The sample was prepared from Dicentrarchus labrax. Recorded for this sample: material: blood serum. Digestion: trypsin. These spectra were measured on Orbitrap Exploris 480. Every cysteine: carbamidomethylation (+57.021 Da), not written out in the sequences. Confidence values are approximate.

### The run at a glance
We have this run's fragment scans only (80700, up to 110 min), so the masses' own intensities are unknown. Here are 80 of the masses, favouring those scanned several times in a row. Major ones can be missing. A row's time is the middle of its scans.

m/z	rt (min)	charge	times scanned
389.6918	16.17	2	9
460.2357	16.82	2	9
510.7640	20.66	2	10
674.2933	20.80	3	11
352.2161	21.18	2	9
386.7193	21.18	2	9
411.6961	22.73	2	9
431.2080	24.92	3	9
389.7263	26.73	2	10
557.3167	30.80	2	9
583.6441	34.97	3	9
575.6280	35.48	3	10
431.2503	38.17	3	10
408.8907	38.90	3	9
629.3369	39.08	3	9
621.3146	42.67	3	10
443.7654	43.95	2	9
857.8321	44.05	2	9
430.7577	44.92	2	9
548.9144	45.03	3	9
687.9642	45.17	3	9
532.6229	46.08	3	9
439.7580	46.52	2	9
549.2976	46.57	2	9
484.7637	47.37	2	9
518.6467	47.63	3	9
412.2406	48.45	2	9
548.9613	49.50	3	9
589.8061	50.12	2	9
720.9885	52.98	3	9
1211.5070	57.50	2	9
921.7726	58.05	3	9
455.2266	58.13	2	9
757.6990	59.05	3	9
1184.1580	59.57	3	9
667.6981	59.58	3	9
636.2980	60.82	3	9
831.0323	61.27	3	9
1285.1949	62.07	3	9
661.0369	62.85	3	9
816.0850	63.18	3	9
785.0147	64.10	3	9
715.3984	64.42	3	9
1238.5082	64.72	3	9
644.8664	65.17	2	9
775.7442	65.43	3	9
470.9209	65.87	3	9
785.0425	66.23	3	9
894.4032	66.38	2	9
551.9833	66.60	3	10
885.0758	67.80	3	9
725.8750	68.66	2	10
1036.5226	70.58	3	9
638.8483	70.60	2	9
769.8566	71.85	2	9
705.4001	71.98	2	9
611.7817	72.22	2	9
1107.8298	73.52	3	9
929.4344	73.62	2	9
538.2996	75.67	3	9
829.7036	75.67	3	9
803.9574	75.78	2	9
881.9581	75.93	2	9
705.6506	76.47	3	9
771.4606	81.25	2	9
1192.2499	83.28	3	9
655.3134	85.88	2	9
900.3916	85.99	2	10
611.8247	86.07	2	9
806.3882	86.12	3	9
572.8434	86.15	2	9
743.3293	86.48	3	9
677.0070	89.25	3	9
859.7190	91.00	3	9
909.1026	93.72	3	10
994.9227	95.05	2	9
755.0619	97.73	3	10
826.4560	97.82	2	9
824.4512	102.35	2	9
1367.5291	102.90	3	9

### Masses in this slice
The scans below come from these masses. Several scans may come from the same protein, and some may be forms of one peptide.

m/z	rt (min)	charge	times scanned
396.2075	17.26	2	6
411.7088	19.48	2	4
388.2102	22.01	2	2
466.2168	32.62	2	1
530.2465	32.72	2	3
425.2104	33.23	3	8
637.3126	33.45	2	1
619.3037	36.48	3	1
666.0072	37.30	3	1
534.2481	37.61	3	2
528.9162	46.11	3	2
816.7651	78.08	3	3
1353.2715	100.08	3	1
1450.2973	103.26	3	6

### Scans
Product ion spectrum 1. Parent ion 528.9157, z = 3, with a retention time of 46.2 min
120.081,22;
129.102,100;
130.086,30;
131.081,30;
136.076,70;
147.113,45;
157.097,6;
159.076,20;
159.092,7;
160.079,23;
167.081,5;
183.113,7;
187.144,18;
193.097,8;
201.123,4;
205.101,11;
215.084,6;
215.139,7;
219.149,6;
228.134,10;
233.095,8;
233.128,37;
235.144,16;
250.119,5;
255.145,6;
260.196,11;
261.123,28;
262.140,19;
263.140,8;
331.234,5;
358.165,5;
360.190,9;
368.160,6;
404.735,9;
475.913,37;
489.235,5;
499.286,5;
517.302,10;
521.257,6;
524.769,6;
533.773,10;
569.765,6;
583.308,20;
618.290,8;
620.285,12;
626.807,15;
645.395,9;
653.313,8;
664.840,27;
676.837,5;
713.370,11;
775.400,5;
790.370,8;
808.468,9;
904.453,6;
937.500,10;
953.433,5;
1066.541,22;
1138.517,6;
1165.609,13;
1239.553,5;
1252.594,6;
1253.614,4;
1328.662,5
Peak assignments: y1 +K (147.113); y2 +D (262.140); y5 +YLD (653.313); y6 +H (790.370); y7 +Y (953.433); y9 +GQ (1138.517); y9²⁺ (569.765); y10 +T (1239.553); y10²⁺ (620.285); y11²⁺ +L (676.837); b2 +MT (233.095); y1-H2O (129.102); y1-NH3 (130.086); b2-H2O (215.084); a2 (205.101); immonium Y (136.076)
Ranking:
  MTLTGQYHYLDDK, probability 0.99

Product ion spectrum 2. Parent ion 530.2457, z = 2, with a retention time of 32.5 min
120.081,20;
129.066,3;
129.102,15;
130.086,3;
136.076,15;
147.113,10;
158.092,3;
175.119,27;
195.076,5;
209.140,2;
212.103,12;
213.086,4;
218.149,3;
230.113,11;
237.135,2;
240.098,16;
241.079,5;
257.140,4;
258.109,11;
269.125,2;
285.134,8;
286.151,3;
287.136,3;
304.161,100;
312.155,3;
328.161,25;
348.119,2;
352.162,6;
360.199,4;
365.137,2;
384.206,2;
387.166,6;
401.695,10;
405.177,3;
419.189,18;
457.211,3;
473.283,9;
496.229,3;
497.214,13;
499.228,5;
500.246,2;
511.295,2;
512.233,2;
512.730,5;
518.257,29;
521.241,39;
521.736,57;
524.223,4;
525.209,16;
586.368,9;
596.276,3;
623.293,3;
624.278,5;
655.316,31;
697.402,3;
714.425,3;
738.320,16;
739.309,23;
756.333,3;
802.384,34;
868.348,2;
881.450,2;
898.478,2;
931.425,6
Peak assignments: y1 +R (175.119); y2 +E (304.161); y3 +D (419.189); y4 +V (518.257); y5 +H (655.316); y5²⁺ (328.161); y6 +F (802.384); y6²⁺ (401.695); y7 +E (931.425); b2 +QE (258.109); b3 +F (405.177); b6 +HVD (756.333); y1-NH3 (158.092); y2-H2O (286.151); y2-NH3 (287.136); y4-H2O (500.246); y7-H2O²⁺ (457.211); b2-H2O (240.098); b2-NH3 (241.079); b3-H2O (387.166); b4-H2O (524.223); b4-NH3 (525.209); b5-H2O (623.293); b5-NH3 (624.278); b6-H2O (738.320); b6-NH3 (739.309); b7-NH3 (868.348); a2 (230.113); precursor-H2O²⁺ (521.241); precursor-NH3²⁺ (521.736); int HV-CO (209.140); int HV (237.135); int FH-CO (257.140); int FH (285.134); int HVD (352.162); int FHV (384.206); int FHVD (499.228); immonium F (120.081)
Ranking:
  QEFHVDER, probability 0.99

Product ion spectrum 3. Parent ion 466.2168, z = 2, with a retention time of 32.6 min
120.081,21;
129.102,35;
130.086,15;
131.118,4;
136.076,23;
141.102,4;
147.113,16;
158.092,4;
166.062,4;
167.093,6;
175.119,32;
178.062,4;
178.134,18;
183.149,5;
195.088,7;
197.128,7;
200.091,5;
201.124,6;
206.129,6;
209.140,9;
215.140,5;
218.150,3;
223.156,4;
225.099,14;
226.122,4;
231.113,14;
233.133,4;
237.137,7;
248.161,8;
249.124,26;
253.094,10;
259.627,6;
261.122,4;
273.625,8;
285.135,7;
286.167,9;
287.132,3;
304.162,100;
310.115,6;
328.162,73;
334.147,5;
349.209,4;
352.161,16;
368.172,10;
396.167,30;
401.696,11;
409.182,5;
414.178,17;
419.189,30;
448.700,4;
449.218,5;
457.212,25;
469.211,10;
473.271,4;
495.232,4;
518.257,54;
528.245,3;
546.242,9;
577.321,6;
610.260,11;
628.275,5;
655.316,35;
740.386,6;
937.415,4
Compared with scan 2, this peptide measures about 128.06 Da lighter. The peaks in common include scan 2's y1, y2, y3, y4, y5, y5²⁺ and y6²⁺. Moved by the same mass: that scan's b6 to 628.275 (b5 here).
Peak assignments: y1 +R (175.119); y2 +E (304.162); y3 +D (419.189); y4 +V (518.257); y5 +H (655.316); y5²⁺ (328.162); y6²⁺ +F (401.696); b3 +EFH (414.178); b5 +VD (628.275); y1-NH3 (158.092); y2-NH3 (287.132); b3-H2O (396.167); b4-H2O (495.232); b5-H2O (610.260); a2 (249.124); precursor-H2O²⁺ (457.212); int HV-CO (209.140); int HV (237.137); int FH (285.135); int HVD (352.161); immonium F (120.081)
Ranking:
  EFHVDER, probability 0.99

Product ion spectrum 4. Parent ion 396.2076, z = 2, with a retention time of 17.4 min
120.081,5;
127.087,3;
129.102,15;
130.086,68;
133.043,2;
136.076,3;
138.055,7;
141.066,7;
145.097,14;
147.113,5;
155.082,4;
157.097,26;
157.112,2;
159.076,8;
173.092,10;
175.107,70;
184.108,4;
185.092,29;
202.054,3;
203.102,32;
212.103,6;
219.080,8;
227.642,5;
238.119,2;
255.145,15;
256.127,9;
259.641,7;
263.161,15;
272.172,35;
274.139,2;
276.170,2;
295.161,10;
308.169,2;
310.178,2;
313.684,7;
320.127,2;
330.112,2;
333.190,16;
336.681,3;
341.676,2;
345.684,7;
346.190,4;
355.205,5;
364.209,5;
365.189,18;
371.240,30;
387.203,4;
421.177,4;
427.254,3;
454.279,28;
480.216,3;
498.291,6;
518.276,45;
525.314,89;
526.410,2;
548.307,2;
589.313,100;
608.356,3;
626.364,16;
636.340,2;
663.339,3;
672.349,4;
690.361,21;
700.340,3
Peak assignments: y2 +PR (272.172); y3 +V (371.240); y4 +M(+15.99) (518.276); y4²⁺ (259.641); y5 +A (589.313); y5²⁺ (295.161); y6 +T (690.361); y6²⁺ (345.684); b2 +TT (203.102); b3 +A (274.139); b4 +M(+15.99) (421.177); y2-NH3 (255.145); y4-CH4SO (454.279); y4-CH4SO²⁺ (227.642); y5-CH4SO (525.314); y5-CH4SO²⁺ (263.161); y6-CH4SO (626.364); y6-H2O (672.349); y6-CH4SO²⁺ (313.684); y6-H2O²⁺ (336.681); b2-H2O (185.092); b3-H2O (256.127); a2 (175.107); precursor-CH4SO²⁺ (364.209); precursor-H2O²⁺ (387.203); int TA-CO (145.097); int TA-H2O (155.082); int TA (173.092); int AM(+15.99) (219.080); int TAM(+15.99) (320.127)
Ranking:
  TTAM(+15.99)VPR, probability 0.99

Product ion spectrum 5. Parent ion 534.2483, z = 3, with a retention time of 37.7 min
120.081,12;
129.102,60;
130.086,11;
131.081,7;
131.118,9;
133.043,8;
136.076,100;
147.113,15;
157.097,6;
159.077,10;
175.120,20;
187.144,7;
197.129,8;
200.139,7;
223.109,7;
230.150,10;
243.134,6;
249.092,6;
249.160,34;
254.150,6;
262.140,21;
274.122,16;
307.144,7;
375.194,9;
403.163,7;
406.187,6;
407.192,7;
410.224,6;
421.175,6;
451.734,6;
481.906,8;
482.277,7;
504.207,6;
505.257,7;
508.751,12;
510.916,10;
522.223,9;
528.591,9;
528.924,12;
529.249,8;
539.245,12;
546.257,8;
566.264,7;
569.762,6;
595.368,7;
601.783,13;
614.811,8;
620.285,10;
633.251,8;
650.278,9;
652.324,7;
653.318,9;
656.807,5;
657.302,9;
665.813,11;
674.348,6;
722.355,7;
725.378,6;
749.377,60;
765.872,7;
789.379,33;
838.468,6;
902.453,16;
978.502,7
Compared with scan 1, this peptide measures about 16.00 Da heavier. Recurring here: that scan's y1, y2, y5, y9²⁺ and y10²⁺. Shifted by that mass: scan 1's b2 to 249.092.
Peak assignments: y1 +K (147.113); y2 +D (262.140); y5 +YLD (653.318); y9²⁺ (569.762); y10²⁺ +T (620.285); b2 +M(+15.99)T (249.092); y1-H2O (129.102); y1-NH3 (130.086); immonium Y (136.076)
Ranking:
  M(+15.99)TLTGQYHYLDDK, probability 0.99

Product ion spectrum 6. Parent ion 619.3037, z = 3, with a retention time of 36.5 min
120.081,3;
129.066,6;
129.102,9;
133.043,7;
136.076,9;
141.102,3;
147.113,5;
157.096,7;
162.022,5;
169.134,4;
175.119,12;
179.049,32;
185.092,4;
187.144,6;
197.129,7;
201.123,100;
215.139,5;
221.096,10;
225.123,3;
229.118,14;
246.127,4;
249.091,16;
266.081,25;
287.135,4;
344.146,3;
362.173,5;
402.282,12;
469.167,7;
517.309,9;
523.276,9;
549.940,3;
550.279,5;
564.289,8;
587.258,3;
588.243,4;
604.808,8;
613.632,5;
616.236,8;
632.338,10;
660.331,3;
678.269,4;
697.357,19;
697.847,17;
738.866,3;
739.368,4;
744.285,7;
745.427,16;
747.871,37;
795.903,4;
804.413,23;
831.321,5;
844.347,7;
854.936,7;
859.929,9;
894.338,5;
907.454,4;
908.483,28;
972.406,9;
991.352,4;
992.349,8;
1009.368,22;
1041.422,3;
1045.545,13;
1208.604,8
Compared with scan 5, the neutral mass is about 255.17 Da heavier. Recurring here: that scan's b2. Shifted by that mass, divided by the ion's charge: that scan's y1 to 402.282 (y3 here), y2 to 517.309 (y4 here), y5 to 908.483 (y7 here), y10²⁺ to 747.871 (y12²⁺ here).
Peak assignments: y1 +R (175.119); y3 +KV (402.282); y4 +D (517.309); y5 +D (632.338); y6 +L (745.427); y7 +Y (908.483); y8 +H (1045.545); y8²⁺ (523.276); y9 +Y (1208.604); y9²⁺ (604.808); y12²⁺ +TGQ (747.871); y13²⁺ +L (804.413); y14²⁺ +T (854.936); b2 +M(+15.99)T (249.091); b3 +L (362.173); y12-H2O²⁺ (738.866); y13-NH3²⁺ (795.903); b2-CH4SO (185.092); a2 (221.096); precursor-NH3³⁺ (613.632); int TL-CO (187.144); int TL-H2O (197.129); int TL (215.139); int TGQ (287.135); immonium Y (136.076); y12-H2O²⁺ isotope (739.368)
Ranking:
  M(+15.99)TLTGQYHYLDDKVR, probability 0.99
Probably co-isolated: DIDSEHFQSC, 2+, precursor 619.24. Ions: y1 (179.049); b2 (229.118); y2 (266.081); b3 (344.146); y5 (678.269); b7 (844.347); y7 (894.338); b8 (972.406); y8 (1009.368)

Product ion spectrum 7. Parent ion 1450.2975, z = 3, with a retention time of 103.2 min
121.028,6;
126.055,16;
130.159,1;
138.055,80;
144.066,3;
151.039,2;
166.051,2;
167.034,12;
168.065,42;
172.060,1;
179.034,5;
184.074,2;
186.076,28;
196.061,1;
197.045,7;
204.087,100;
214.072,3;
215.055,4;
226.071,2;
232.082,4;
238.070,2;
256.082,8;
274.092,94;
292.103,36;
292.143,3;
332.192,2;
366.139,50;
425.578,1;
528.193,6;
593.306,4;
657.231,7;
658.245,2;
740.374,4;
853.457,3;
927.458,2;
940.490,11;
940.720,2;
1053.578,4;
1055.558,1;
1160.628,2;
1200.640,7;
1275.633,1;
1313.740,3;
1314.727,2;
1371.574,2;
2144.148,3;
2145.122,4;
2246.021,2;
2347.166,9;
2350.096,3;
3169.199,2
Peak assignments: y3 +QGK (332.192); y5 +NF (593.306); y6 +F (740.374); y7 +L (853.457); y8 +S (940.490); y9 +L (1053.578); y10 +F (1200.640); y11 +L (1313.740); ox HexNAc fragment (138.055); ox HexNAc fragment (144.066); ox HexNAc-2H2O (168.065); ox HexNAc-H2O (186.076); ox HexNAc (204.087); ox NeuAc-H2O (274.092); ox NeuAc (292.103); ox HexHexNAc (366.139); ox Hex2HexNAc (528.193); ox HexHexNAcNeuAc (657.231); Y2²⁺ (1275.633); Y1 (2347.166)
Ranking:
  DLN(+2204.77)SSSNLLFLSLFNFQGK, probability 0.90

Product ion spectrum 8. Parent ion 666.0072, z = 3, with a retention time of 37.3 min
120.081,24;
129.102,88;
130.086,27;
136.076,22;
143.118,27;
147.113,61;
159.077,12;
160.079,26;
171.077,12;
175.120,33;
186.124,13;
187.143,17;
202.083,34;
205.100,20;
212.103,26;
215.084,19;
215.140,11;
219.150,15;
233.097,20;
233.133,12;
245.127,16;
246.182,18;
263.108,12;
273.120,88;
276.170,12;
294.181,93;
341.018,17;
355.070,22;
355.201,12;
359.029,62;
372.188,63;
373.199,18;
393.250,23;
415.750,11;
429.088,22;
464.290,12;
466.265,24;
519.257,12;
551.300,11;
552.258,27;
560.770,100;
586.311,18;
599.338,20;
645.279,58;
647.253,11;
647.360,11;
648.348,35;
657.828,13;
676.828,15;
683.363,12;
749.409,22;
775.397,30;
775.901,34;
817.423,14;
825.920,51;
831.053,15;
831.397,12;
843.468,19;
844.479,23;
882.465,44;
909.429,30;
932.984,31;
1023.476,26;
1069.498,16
Against scan 1, this peptide measures about 411.27 Da heavier. Recurring here: scan 1's b2. Moved by the same mass, divided by the ion's charge: scan 1's y9²⁺ to 775.397 (y12²⁺ here), y10²⁺ to 825.920 (y13²⁺ here), y11²⁺ to 882.465 (y14²⁺ here).
Peak assignments: y1 +R (175.120); y12²⁺ (775.397); y13²⁺ +T (825.920); y14²⁺ +L (882.465); y15²⁺ +T (932.984); b2 +MT (233.097); y13-NH3²⁺ (817.423); b2-H2O (215.084); a2 (205.100); immonium Y (136.076); y12²⁺ isotope (775.901)
Ranking:
  MTLTGQYHYLDDKVRR, probability 0.90

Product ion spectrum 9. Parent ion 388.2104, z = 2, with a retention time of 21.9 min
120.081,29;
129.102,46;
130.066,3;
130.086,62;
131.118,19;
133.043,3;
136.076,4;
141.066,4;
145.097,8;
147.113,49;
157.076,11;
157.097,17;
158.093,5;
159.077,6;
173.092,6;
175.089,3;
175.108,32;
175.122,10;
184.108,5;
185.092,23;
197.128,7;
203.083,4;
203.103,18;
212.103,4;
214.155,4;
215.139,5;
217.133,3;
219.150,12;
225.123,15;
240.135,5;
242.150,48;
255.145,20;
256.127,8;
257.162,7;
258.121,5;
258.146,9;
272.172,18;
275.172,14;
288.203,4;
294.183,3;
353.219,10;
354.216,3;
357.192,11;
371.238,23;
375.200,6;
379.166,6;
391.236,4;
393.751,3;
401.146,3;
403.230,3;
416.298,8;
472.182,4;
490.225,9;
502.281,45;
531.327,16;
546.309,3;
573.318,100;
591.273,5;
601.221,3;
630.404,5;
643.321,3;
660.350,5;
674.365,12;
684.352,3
Relative to scan 4, the neutral mass is about 15.99 Da lighter. The peaks in common include that scan's b2, y2 and y3. Shifted by that mass: scan 4's y4 to 502.281, y5 to 573.318, y6 to 674.365.
Peak assignments: y2 +PR (272.172); y3 +V (371.238); y4 +M (502.281); y5 +A (573.318); y6 +T (674.365); b2 +TT (203.103); y1-NH3 (158.093); y2-NH3 (255.145); y3-NH3 (354.216); b2-H2O (185.092); b3-H2O (256.127); a2 (175.108)
Ranking:
  TTAMVPR, probability 0.99

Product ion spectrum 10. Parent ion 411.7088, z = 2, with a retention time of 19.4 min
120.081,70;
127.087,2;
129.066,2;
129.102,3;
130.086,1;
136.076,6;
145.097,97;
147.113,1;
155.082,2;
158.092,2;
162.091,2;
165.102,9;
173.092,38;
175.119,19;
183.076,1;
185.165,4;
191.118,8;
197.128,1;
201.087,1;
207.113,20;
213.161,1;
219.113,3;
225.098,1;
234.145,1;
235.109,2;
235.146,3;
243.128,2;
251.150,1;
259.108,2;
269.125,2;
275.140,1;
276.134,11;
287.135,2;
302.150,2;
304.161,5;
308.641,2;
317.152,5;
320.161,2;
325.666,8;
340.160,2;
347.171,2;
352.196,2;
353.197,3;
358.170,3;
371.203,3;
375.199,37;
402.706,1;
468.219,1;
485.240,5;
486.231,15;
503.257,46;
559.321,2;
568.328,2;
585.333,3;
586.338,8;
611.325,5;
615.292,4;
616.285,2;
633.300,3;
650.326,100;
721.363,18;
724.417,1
Peak assignments: y1 +R (175.119); y2 +E (304.161); y3 +A (375.199); y4 +Q (503.257); y5 +F (650.326); y5²⁺ (325.666); y6 +A (721.363); b2 +TA (173.092); b3 +F (320.161); y1-NH3 (158.092); y2-NH3 (287.135); y3-NH3 (358.170); y4-NH3 (486.231); y4-H2O²⁺ (243.128); y5-NH3 (633.300); y5-NH3²⁺ (317.152); b2-H2O (155.082); b3-H2O (302.150); a2 (145.097); precursor-H2O²⁺ (402.706); int AE-H2O (183.076); int AF-CO (191.118); int AE (201.087); int AF (219.113); int FQ (276.134); int AFQ (347.171); immonium F (120.081)
Ranking:
  TAFQAER, probability 0.99

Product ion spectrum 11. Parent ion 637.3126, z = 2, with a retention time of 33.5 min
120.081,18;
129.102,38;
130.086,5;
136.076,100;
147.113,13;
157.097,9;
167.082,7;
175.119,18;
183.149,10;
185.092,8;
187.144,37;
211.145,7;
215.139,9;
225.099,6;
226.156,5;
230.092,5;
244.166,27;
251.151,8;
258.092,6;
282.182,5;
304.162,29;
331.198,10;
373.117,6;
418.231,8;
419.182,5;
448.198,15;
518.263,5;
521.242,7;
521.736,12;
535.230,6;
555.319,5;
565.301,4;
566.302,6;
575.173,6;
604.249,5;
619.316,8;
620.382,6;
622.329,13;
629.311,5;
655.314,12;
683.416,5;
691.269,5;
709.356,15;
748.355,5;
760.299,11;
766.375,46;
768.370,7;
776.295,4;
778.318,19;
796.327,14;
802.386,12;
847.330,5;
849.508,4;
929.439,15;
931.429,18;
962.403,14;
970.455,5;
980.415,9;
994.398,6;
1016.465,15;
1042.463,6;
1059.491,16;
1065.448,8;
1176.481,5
Against scan 2, the neutral mass is about 214.13 Da heavier. Shared peaks include scan 2's y1, y2, y3, y4, y5, y6 and y7. Moved by the same mass: that scan's b3 to 619.316 (b5 here), b6 to 970.455 (b8 here).
Peak assignments: y1 +R (175.119); y2 +E (304.162); y3 +D (419.182); y4 +V (518.263); y5 +H (655.314); y6 +F (802.386); y7 +E (931.429); y8 +Q (1059.491); b2 +TL (215.139); b5 +QEF (619.316); b8 +HVD (970.455); y8-NH3 (1042.463); y8-H2O²⁺ (521.242); y8-NH3²⁺ (521.736); a2 (187.144); immonium F (120.081)
Ranking:
  TLQEFHVDER, probability 0.99

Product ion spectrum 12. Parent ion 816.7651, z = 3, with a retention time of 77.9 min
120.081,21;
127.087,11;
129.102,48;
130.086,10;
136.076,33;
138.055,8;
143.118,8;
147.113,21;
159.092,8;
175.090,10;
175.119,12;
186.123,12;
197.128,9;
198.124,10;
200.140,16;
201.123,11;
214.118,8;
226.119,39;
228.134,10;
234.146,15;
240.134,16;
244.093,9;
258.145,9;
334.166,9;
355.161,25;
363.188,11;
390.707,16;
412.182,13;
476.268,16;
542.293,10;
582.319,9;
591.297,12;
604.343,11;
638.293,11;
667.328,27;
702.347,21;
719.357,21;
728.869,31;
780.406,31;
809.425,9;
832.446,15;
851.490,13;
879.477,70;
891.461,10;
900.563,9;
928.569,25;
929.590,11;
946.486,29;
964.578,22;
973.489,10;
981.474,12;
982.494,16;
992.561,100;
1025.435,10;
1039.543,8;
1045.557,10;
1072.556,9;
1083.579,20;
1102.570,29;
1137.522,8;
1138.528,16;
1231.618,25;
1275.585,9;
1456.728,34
Peak assignments: y1 +K (147.113); y2 +S (234.146); y3 +E (363.188); y4 +I (476.268); y5 +D (591.297); y6 +Q (719.357); y7 +I (832.446); y8 +N (946.486); y9 +V (1045.557); y10 +G (1102.570); y11 +E (1231.618); y13 +PQ (1456.728); y13²⁺ (728.869); b5 (667.328); b5²⁺ (334.166); b6 +L (780.406); b6²⁺ (390.707); b7 +V (879.477); b8 +L (992.561); y1-H2O (129.102); y1-NH3 (130.086); b8-CH4SO (928.569); int VN-CO (186.123); int PQ-CO (198.124); int NI-CO (200.140); int VN (214.118); int PQ (226.119); int NI (228.134); int QD (244.093); int PQE (355.161); int PQEG (412.182); immonium Y (136.076)
Ranking:
  RSYM(+15.99)LLVLPQEGVNIQDIESK, probability 0.99

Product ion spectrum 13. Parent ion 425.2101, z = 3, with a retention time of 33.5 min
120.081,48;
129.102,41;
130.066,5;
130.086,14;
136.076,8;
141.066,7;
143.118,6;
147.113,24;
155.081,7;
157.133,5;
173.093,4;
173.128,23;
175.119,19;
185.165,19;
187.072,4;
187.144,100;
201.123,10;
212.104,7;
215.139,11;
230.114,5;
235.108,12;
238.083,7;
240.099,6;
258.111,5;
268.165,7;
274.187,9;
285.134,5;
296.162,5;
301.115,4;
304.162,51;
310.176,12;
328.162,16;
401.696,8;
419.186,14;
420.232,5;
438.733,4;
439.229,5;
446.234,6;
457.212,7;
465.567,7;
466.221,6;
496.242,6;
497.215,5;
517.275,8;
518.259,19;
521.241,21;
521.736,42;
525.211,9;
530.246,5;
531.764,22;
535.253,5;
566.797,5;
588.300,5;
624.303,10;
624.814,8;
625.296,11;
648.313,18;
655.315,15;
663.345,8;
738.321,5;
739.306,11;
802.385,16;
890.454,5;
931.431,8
Same neutral mass as scan 11, in a different charge state and at about the same time. Shared peaks include that scan's b2, y1, y2, y3, y4, y5, y6 and y7.
Peak assignments: y1 +R (175.119); y2 +E (304.162); y3 +D (419.186); y4 +V (518.259); y5 +H (655.315); y5²⁺ (328.162); y6 +F (802.385); y6²⁺ (401.696); y7 +E (931.431); y7²⁺ (466.221); y8²⁺ +Q (530.246); b2 +TL (215.139); y7-H2O²⁺ (457.212); y8-H2O²⁺ (521.241); y8-NH3²⁺ (521.736); a2 (187.144); int FH (285.134); immonium F (120.081)
Ranking:
  TLQEFHVDER, probability 0.99

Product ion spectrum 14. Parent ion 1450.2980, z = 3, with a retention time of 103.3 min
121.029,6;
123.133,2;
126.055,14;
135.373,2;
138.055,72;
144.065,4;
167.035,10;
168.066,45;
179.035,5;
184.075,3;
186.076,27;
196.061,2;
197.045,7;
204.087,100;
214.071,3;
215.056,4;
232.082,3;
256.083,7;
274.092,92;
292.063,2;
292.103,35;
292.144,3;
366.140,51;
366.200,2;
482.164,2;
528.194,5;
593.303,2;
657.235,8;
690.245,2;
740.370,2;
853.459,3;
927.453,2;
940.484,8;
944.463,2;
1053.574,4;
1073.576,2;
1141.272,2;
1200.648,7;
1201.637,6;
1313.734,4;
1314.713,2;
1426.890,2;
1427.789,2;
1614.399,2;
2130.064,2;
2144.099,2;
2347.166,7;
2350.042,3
Peak assignments: y5 (593.303); y6 +F (740.370); y7 +L (853.459); y8 +S (940.484); y9 +L (1053.574); y10 +F (1200.648); y11 +L (1313.734); b9 (944.463); b9-NH3 (927.453); ox HexNAc fragment (138.055); ox HexNAc fragment (144.065); ox HexNAc-2H2O (168.066); ox HexNAc-H2O (186.076); ox HexNAc (204.087); ox NeuAc-H2O (274.092); ox NeuAc (292.103); ox HexHexNAc (366.140); ox Hex2HexNAc (528.194); ox HexHexNAcNeuAc (657.235); Y0 (2144.099); Y1 (2347.166)
Ranking:
  DLN(+2204.77)SSSNLLFLSLFNFQGK, probability 0.90

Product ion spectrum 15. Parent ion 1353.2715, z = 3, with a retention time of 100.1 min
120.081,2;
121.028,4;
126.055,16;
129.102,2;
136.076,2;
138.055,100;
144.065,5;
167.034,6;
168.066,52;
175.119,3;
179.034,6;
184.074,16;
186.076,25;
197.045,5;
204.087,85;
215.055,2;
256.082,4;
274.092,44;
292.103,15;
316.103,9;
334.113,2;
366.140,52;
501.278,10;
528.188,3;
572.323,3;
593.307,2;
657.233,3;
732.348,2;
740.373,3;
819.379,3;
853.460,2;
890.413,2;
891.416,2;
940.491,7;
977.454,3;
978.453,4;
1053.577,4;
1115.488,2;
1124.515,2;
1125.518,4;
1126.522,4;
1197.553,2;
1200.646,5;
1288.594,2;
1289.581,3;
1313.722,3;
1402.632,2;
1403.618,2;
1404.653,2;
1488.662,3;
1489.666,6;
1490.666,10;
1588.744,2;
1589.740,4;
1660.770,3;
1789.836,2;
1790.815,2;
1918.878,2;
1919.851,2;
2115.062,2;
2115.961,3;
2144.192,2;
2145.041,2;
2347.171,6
Peak assignments: none made
Ranking: no peptide assigned

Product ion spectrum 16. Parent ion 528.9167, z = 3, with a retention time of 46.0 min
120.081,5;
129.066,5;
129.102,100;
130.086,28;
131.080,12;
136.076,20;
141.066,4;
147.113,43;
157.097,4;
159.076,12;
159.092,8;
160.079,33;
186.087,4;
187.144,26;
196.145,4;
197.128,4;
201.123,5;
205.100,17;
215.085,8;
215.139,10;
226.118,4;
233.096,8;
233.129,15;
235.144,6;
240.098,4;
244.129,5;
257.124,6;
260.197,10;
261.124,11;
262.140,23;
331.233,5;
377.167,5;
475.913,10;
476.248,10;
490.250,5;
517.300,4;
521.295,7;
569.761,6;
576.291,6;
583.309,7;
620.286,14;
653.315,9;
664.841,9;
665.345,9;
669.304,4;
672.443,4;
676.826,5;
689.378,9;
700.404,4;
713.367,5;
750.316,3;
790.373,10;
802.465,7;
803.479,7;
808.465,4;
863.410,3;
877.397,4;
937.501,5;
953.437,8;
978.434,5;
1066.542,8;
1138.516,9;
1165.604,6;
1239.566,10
Same precursor as scan 1 and at about the same time. Recurring here: that scan's y5, y6, y7, y9, y9²⁺, y10, y10²⁺ and y11²⁺.
Peak assignments: y1 +K (147.113); y2 +D (262.140); y3 +D (377.167); y4 +L (490.250); y5 +Y (653.315); y6 +H (790.373); y7 +Y (953.437); y9 +GQ (1138.516); y9²⁺ (569.761); y10 +T (1239.566); y10²⁺ (620.286); y11²⁺ +L (676.826); b2 +MT (233.096); y1-H2O (129.102); y1-NH3 (130.086); y2-H2O (244.129); b2-H2O (215.085); a2 (205.100); immonium Y (136.076)
Ranking:
  MTLTGQYHYLDDK, probability 0.99
Probably co-isolated: AGQLLQLCR, 2+, precursor 529.79. Ions: b2 (129.066); b3 (257.124); y4 (576.291); y5 (689.378); y6 (802.465)

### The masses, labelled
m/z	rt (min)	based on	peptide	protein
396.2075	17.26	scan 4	TTAM(+15.99)VPR	agt
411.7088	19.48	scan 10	TAFQAER	agt
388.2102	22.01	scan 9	TTAMVPR	agt
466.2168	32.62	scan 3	EFHVDER	agt
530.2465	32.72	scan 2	QEFHVDER	agt
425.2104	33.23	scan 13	TLQEFHVDER	agt
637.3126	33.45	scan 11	TLQEFHVDER	agt
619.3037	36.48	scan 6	M(+15.99)TLTGQYHYLDDKVR	agt
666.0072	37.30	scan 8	MTLTGQYHYLDDKVRR	agt
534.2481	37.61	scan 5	M(+15.99)TLTGQYHYLDDK	agt
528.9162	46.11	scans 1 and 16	MTLTGQYHYLDDK	agt
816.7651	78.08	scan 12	RSYM(+15.99)LLVLPQEGVNIQDIESK	agt
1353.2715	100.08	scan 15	unknown	-
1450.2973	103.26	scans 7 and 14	DLN(+2204.77)SSSNLLFLSLFNFQGK	agt

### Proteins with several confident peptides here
- Scans 1, 2, 3, 4, 5, 6, 7, 8, 9, 10, 11, 12, 13, 14 and 16: 10 peptides of Angiotensinogen (agt, A0A8C4E112). These scans cover residues 245-263, 266-305 and 316-336 of its 462 residues.